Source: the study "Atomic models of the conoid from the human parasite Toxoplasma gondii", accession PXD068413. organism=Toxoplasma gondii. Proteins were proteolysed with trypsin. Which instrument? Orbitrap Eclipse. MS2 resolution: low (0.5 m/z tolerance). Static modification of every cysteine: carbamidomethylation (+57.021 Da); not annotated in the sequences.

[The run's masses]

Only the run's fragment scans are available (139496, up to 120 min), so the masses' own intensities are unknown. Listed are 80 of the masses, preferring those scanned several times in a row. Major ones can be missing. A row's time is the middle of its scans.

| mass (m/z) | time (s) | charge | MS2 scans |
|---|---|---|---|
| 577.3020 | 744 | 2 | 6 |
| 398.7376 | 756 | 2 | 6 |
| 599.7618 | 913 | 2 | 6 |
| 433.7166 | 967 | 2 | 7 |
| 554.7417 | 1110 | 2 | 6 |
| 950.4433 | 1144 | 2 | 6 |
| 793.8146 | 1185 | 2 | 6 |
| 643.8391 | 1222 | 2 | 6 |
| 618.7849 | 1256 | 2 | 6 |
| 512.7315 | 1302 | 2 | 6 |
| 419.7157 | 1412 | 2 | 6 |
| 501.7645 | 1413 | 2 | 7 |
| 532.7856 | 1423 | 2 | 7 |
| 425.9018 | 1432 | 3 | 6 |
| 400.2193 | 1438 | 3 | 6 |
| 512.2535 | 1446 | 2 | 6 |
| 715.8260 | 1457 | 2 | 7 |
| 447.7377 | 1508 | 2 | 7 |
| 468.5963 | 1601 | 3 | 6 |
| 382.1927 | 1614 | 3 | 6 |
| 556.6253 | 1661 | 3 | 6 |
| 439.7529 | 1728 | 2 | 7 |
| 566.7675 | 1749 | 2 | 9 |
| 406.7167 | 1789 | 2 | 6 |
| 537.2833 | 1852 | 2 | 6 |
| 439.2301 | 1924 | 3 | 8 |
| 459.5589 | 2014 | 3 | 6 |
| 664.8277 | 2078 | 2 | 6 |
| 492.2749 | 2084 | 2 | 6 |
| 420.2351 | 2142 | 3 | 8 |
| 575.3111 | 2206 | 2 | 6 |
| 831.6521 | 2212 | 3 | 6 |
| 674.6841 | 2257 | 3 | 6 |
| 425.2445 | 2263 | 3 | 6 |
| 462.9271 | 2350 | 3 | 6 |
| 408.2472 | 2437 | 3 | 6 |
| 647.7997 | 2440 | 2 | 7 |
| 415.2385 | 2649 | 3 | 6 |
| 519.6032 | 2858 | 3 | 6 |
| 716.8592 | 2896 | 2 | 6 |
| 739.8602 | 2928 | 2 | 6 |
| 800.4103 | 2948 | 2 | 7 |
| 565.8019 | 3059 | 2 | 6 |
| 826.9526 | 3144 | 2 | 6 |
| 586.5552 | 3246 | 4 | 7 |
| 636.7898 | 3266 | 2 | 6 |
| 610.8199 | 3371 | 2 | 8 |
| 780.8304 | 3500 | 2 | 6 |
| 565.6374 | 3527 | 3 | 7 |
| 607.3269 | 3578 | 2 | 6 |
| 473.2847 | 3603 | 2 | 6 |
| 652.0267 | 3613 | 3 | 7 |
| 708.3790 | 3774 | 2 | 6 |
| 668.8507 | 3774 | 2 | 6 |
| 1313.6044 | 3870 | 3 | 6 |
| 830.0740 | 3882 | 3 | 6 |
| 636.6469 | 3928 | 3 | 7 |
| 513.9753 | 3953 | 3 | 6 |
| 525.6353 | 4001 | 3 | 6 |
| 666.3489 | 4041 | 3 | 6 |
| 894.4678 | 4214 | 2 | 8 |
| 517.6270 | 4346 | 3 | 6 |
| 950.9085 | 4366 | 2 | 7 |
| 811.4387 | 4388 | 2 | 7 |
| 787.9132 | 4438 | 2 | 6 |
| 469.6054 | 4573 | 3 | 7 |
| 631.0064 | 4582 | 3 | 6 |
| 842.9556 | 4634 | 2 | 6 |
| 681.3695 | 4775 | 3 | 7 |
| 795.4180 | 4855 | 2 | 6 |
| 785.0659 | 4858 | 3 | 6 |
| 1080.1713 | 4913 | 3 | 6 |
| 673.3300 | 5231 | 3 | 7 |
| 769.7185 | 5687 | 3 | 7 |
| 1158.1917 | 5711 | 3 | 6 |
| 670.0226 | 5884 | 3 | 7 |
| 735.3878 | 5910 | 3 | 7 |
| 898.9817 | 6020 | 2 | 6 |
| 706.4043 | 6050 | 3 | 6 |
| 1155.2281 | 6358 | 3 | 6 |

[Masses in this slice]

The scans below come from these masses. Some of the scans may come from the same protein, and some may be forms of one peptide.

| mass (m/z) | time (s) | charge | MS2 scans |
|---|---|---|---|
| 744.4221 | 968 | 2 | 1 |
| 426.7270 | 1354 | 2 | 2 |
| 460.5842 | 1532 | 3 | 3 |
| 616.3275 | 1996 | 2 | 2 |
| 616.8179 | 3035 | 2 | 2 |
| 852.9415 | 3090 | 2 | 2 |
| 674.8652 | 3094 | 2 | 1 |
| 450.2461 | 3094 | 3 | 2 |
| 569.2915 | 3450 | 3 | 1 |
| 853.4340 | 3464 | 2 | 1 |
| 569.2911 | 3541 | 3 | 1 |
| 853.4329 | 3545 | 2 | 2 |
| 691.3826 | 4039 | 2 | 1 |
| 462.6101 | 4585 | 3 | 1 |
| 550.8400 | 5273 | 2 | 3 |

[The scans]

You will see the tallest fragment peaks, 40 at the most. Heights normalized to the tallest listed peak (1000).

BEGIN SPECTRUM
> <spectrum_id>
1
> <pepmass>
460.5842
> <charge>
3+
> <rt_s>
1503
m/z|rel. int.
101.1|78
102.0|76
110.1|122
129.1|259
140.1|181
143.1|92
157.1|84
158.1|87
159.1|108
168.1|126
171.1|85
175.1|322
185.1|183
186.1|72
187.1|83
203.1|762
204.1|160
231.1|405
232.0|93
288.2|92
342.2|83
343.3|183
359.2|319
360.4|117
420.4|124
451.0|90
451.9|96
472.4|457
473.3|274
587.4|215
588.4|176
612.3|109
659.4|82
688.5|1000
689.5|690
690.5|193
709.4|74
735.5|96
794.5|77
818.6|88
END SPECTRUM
Putative peptide: unassigned

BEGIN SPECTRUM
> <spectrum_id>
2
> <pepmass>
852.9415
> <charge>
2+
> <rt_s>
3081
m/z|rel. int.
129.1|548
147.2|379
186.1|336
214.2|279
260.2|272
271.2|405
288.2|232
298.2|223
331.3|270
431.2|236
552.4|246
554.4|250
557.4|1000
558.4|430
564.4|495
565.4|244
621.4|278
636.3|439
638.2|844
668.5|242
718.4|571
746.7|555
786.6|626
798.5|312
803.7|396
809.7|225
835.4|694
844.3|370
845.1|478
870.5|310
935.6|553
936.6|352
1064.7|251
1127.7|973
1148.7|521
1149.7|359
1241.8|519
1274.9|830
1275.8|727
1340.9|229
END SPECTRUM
Putative peptide: VNGCPLEHLQPEALK
Confidence in the match: firm
Fragment assignments:
557.4,y5
638.2,y11++
1274.9,y11
1275.8,y11 isotope
746.7,y13++
935.6,y8
129.1,y1-H2O
1148.7,b10
558.4,y5 isotope
271.2,b3
803.7,y14++
147.2,y1
844.3,p-H2O++
1149.7,b10 isotope
936.6,y8 isotope
186.1,a2
798.5,y7
214.2,b2
260.2,y2
331.3,y3
1064.7,y9
668.5,y6-NH3
431.2,b4

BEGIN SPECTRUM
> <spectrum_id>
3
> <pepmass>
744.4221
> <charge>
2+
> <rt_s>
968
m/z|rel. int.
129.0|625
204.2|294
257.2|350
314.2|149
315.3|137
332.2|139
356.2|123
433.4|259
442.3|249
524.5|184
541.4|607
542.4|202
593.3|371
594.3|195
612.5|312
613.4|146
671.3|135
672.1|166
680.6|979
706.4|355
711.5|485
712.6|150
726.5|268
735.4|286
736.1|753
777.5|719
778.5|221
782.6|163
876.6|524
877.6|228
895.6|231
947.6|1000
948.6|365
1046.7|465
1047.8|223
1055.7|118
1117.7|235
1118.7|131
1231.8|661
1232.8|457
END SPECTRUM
Putative peptide: KKNAVAVALCTQGK
Confidence in the match: firm
Fragment assignments:
947.6,y9
680.6,y13++
777.5,y7
1231.8,y12
541.4,b5
876.6,y8
711.5,b7
1046.7,y10
1232.8,y12 isotope
593.3,y5
948.6,y9 isotope
706.4,y6
257.2,b2
612.5,b6
204.2,y2
735.4,p-H2O++
433.4,y4
442.3,b4
1117.7,y11
895.6,b9
877.6,y8 isotope
1047.8,y10 isotope
778.5,y7 isotope
542.4,b5 isotope
524.5,b5-NH3
782.6,b8
712.6,b7 isotope
314.2,y3-H2O
613.4,b6 isotope
332.2,y3
1118.7,y11 isotope
1055.7,b10

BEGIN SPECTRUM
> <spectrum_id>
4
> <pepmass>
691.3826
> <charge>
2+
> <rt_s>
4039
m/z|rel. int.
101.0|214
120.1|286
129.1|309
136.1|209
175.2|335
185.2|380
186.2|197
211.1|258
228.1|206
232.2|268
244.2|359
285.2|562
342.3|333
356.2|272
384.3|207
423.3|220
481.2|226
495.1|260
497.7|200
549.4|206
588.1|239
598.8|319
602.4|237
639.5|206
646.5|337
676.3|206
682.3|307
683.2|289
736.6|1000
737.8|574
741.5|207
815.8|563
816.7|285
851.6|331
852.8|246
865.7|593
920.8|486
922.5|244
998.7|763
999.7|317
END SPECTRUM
Putative peptide: IGNVFDPLLHTR
Confidence in the match: firm
Fragment assignments:
736.6,y6
998.7,y8
285.2,b3
646.5,b6
175.2,y1
851.6,y7
999.7,y8 isotope
682.3,p-H2O++
120.1,immonium F
384.3,b4
639.5,y5
549.4,y9++

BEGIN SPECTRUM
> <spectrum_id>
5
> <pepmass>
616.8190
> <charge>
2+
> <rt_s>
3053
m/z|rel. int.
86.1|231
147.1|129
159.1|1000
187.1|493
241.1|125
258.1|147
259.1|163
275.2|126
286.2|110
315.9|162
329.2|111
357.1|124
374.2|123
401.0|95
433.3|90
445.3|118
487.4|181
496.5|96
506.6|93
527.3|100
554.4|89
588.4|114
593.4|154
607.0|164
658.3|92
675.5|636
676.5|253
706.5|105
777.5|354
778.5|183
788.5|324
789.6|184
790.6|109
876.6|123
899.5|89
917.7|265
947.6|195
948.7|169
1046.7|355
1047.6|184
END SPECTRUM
Relative to scan 3, the neutral mass is about 255.21 Da lighter. The peaks in common include scan 3's y4, y5, y6, y7, y8, y9 and y10. Moved by the same mass: scan 3's b4 to 187.1 (b2 here), b5 to 286.2 (b3 here), b6 to 357.1 (b4 here), b8 to 527.3 (b6 here).
Putative peptide: N[+0.9840]AVAVALCTQGK
Confidence in the match: good
Fragment assignments:
159.1,a2
187.1,b2
1046.7,y10
777.5,y7
86.1,immonium L/I
947.6,y9
1047.6,y10 isotope
778.5,y7 isotope
593.4,y5
258.1,a3
147.1,y1
357.1,b4
876.6,y8
329.2,a4
286.2,b3
706.5,y6
527.3,b6
433.3,y4

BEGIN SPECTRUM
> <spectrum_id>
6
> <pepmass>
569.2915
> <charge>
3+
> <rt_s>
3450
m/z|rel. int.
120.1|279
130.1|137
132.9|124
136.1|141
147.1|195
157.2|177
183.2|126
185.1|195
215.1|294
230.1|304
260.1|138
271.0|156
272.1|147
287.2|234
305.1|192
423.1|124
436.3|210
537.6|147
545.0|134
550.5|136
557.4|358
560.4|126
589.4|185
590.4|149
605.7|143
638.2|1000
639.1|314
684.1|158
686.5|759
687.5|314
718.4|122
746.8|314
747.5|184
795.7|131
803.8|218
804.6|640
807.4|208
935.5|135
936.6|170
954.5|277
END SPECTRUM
Against scan 2, this peptide measures about 0.98 Da heavier. The peaks in common include that scan's y1, y2, y5, y8, y11++, y13++ and y14++.
Putative peptide: VN[+0.9840]GCPLEHLQPEALK
Confidence in the match: good
Close rivals: VNGCPLEHLQ[+0.9840]PEALK [speculative]
Same sequence; the site is what is uncertain.
Fragment assignments, taking the likeliest candidate:
638.2,y11++
557.4,y5
746.8,y13++
215.1,b2
803.8,y14++
147.1,y1
589.4,y10++
260.1,y2
130.1,y1-NH3
935.5,y8
718.4,y12++

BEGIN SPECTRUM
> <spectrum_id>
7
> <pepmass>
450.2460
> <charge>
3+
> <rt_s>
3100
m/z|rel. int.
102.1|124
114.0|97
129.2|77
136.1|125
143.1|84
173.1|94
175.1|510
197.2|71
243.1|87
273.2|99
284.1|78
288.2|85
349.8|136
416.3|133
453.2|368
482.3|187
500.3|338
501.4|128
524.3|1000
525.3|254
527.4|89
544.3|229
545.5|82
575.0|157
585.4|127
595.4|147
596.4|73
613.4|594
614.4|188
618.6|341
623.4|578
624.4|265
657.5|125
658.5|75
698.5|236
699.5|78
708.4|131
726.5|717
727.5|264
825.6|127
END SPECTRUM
Putative peptide: EVRDILVAYDR
Confidence in the match: firm
Fragment assignments:
524.3,y4
726.5,b6
613.4,b5
623.4,y5
175.1,y1
453.2,y3
500.3,b4
624.4,y5 isotope
727.5,b6 isotope
525.3,y4 isotope
614.4,b5 isotope
482.3,b4-H2O
595.4,b5-H2O
416.3,y7-H2O++
708.4,b6-H2O
501.4,b4 isotope
825.6,b7
136.1,immonium Y
102.1,a1
273.2,y2-NH3

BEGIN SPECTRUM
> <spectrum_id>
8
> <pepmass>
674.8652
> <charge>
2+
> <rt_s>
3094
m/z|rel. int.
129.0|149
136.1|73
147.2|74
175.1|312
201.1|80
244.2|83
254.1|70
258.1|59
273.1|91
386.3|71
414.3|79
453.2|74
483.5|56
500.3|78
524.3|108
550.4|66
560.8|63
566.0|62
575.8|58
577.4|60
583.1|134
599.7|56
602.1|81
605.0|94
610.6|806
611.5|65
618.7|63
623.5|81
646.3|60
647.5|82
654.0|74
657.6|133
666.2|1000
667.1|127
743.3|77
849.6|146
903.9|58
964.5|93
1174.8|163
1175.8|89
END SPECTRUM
Same neutral mass as scan 7, at another charge and at about the same time. The peaks in common include that scan's b4, y1, y3, y4 and y5.
Putative peptide: EVRDILVAYDR
Confidence in the match: firm
Fragment assignments:
666.2,p-H2O++
610.6,y10++
175.1,y1
1174.8,b10
849.6,y7
524.3,y4
964.5,y8
273.1,y2-NH3
1175.8,b10 isotope
623.5,y5
201.1,a2
500.3,b4
453.2,y3
136.1,immonium Y
560.8,y9++

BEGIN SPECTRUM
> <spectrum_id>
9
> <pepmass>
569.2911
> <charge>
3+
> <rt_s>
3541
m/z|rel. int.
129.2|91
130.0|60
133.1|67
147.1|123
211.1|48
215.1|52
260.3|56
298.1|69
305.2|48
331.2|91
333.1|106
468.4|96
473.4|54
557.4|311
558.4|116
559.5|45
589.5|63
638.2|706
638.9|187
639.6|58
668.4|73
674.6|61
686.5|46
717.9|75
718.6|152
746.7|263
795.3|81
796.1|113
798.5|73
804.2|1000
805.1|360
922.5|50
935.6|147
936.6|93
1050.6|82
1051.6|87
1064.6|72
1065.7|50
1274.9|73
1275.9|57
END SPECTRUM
The same precursor as scan 6, but 2 min later. Recurring here: that scan's y1, y2, y5, y8, y10++, y11++, y13++ and y14++.
Putative peptide: VN[+0.9840]GCPLEHLQPEALK
Confidence in the match: firm
Fragment assignments:
804.2,y14++
638.2,y11++
557.4,y5
746.7,y13++
935.6,y8
147.1,y1
558.4,y5 isotope
468.4,y8++
936.6,y8 isotope
331.2,y3
129.2,y1-H2O
795.3,y14-H2O++ or y14-NH3++
717.9,y12++
798.5,y7
668.4,y6-NH3
1274.9,y11
1064.6,y9
589.5,y10++
1275.9,y11 isotope
260.3,y2
215.1,b2
1065.7,y9 isotope

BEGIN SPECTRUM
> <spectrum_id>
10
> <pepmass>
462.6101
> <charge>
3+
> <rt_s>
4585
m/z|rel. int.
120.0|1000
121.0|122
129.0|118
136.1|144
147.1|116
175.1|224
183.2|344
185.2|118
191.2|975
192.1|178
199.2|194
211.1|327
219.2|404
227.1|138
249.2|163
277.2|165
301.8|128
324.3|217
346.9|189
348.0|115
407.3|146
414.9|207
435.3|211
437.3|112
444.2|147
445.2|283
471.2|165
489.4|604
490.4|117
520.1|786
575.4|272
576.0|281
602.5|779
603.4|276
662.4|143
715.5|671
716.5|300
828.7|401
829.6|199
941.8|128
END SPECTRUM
Putative peptide: AFEPLLLLGKER
Confidence in the match: firm
Fragment assignments:
120.0,immonium F
191.2,a2
520.1,y9++
602.5,y5
715.5,y6
489.4,y4
219.2,b2
828.7,y7
716.5,y6 isotope
445.2,b4
603.4,y5 isotope
175.1,y1
414.9,y7++
829.6,y7 isotope
277.2,y7+++
471.2,y8++ or y4-H2O
941.8,y8
301.8,y5++
490.4,y4 isotope

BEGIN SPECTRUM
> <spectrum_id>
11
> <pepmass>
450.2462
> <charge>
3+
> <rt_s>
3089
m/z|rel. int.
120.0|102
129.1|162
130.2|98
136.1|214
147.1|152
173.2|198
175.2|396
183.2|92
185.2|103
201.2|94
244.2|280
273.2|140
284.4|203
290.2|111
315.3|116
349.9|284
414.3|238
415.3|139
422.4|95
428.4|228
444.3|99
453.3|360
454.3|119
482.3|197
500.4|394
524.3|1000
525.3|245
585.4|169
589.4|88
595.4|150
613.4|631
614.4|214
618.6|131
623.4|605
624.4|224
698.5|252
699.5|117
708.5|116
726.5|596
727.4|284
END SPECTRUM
The same precursor as scan 7 and at about the same time. Recurring here: scan 7's b4, b5, b6, y1, y3, y4 and y5.
Putative peptide: EVRDILVAYDR
Confidence in the match: firm
Fragment assignments:
524.3,y4
613.4,b5
623.4,y5
726.5,b6
175.2,y1
500.4,b4
453.3,y3
727.4,b6 isotope
525.3,y4 isotope
624.4,y5 isotope
614.4,b5 isotope
136.1,immonium Y
482.3,b4-H2O
595.4,b5-H2O
273.2,y2-NH3
454.3,y3 isotope
290.2,y2
444.3,p-H2O+++
201.2,a2

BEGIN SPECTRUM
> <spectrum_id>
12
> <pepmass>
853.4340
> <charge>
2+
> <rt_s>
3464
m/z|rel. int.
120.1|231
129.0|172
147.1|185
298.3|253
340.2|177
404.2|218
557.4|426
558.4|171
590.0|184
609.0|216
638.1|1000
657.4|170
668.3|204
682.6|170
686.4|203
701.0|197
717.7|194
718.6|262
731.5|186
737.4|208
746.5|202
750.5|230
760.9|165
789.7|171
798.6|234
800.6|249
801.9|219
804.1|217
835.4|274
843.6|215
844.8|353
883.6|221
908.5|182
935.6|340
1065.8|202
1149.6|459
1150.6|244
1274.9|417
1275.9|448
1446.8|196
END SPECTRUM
Same neutral mass as scan 6, at another charge and at about the same time. The peaks in common include scan 6's y1, y5, y8, y11++, y13++ and y14++.
Putative peptide: VN[+0.9840]GCPLEHLQPEALK
Confidence in the match: good
Fragment assignments:
638.1,y11++
1149.6,b10
557.4,y5
1274.9,y11
844.8,p-H2O++
935.6,y8
1150.6,b10 isotope
798.6,y7
404.2,a4
804.1,y14++
746.5,y13++
1446.8,b13
147.1,y1
908.5,b8
558.4,y5 isotope

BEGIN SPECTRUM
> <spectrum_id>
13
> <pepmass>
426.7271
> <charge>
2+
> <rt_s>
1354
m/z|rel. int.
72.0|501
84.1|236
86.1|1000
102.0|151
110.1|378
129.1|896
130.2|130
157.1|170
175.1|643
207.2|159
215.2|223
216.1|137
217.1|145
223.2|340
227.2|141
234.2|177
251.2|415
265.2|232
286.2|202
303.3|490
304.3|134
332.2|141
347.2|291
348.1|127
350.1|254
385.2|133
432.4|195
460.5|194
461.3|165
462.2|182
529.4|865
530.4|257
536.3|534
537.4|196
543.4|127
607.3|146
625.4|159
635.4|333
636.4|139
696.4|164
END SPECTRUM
Putative peptide: no confident match

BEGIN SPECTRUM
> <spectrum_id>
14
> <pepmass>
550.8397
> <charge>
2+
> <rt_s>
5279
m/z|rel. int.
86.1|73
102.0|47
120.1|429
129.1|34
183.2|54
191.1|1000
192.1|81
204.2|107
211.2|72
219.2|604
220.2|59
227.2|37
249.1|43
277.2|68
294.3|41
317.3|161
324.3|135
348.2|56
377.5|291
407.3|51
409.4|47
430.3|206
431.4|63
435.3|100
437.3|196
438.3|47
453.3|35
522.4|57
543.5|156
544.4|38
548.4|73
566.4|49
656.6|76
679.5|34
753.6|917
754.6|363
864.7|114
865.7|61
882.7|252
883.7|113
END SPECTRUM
Compared with scan 10, this peptide measures about 285.14 Da lighter. Shared peaks include scan 10's b2. Shifted by that mass: scan 10's y4 to 204.2 (y2 here), y5 to 317.3 (y3 here), y6 to 430.3 (y4 here), y7 to 543.5 (y5 here), y8 to 656.6 (y6 here).
Putative peptide: AFEPLLLLGK
Confidence in the match: firm
Fragment assignments:
191.1,a2
753.6,y7
219.2,b2
120.1,immonium F
754.6,y7 isotope
377.5,y7++
882.7,y8
430.3,y4
317.3,y3
543.5,y5
864.7,y8-H2O
883.7,y8 isotope
204.2,y2
656.6,y6
86.1,immonium L/I
431.4,y4 isotope
865.7,y8-H2O isotope
348.2,b3
544.4,y5 isotope
129.1,y1-H2O

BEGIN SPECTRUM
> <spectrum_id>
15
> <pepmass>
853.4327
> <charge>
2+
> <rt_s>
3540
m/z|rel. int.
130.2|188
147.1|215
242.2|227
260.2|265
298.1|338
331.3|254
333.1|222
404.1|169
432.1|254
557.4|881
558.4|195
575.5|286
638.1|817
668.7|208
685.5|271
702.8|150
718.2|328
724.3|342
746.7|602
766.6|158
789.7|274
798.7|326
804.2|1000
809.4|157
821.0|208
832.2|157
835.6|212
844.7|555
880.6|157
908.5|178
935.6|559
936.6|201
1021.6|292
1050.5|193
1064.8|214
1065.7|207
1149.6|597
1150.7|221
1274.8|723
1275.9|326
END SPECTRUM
The same neutral mass as scan 9, in a different charge state and at about the same time. The peaks in common include that scan's y7, y8, y9, y11, y11++, y12++, y13++ and y14++.
Putative peptide: VN[+0.9840]GCPLEHLQPEALK
Confidence in the match: firm
Fragment assignments:
804.2,y14++
557.4,y5
638.1,y11++
1274.8,y11
746.7,y13++
1149.6,b10
935.6,y8
844.7,p-H2O++
724.3,b13++
718.2,y12++
1275.9,y11 isotope
798.7,y7
1021.6,b9
575.5,b10++
685.5,y6
260.2,y2
432.1,b4
331.3,y3
242.2,y2-H2O
1150.7,b10 isotope
147.1,y1
1064.8,y9
936.6,y8 isotope
558.4,y5 isotope
130.2,y1-NH3
908.5,b8

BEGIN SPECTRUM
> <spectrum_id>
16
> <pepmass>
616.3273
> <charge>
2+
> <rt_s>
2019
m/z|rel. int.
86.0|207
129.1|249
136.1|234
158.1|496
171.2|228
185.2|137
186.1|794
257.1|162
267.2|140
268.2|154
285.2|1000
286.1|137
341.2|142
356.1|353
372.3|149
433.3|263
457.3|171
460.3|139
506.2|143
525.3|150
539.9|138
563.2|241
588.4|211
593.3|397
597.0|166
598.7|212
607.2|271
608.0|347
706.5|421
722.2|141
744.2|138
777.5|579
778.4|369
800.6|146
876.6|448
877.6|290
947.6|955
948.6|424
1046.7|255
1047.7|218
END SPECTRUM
Against scan 5, the neutral mass is about 0.98 Da lighter. Shared peaks include that scan's y4, y5, y6, y7, y8, y9 and y10.
Putative peptide: NAVAVALCTQGK
Confidence in the match: firm
Fragment assignments:
285.2,b3
947.6,y9
186.1,b2
777.5,y7
158.1,a2
876.6,y8
948.6,y9 isotope
706.5,y6
593.3,y5
778.4,y7 isotope
356.1,b4
877.6,y8 isotope
433.3,y4
1046.7,y10
129.1,y1-H2O
86.0,immonium L/I
257.1,a3
268.2,b3-NH3
267.2,b3-H2O

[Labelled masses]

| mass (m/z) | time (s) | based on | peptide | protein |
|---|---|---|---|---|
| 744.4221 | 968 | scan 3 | KKNAVAVALCTQGK | RPS16 |
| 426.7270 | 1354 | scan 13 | unknown | - |
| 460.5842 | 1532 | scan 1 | unknown | - |
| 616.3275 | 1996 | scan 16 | NAVAVALCTQGK | RPS16 |
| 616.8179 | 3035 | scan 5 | N[+0.9840]AVAVALCTQGK | RPS16 |
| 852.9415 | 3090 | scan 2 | VNGCPLEHLQPEALK | RPS16 |
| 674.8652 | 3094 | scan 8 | EVRDILVAYDR | RPS16 |
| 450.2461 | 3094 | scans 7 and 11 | EVRDILVAYDR | RPS16 |
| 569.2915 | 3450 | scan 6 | VN[+0.9840]GCPLEHLQPEALK (site uncertain) | RPS16 |
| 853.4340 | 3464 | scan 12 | VN[+0.9840]GCPLEHLQPEALK | RPS16 |
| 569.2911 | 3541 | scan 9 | VN[+0.9840]GCPLEHLQPEALK | RPS16 |
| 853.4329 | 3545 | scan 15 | VN[+0.9840]GCPLEHLQPEALK | RPS16 |
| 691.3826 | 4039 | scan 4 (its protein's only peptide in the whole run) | IGNVFDPLLHTR | Transmembrane protein (A0A125YIX0) (rests on one peptide) |
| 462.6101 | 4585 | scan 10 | AFEPLLLLGKER | RPS16 |
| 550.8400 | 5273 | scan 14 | AFEPLLLLGK | RPS16 |

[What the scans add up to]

- Scans 2, 3, 5, 6, 7, 8, 9, 10, 11, 12, 14, 15 and 16: 6 peptides of Ribosomal protein RPS16 (RPS16, A0A125YT03). These scans cover residues 81-94, 99-113, 116-127 and 172-182 of its 211 residues.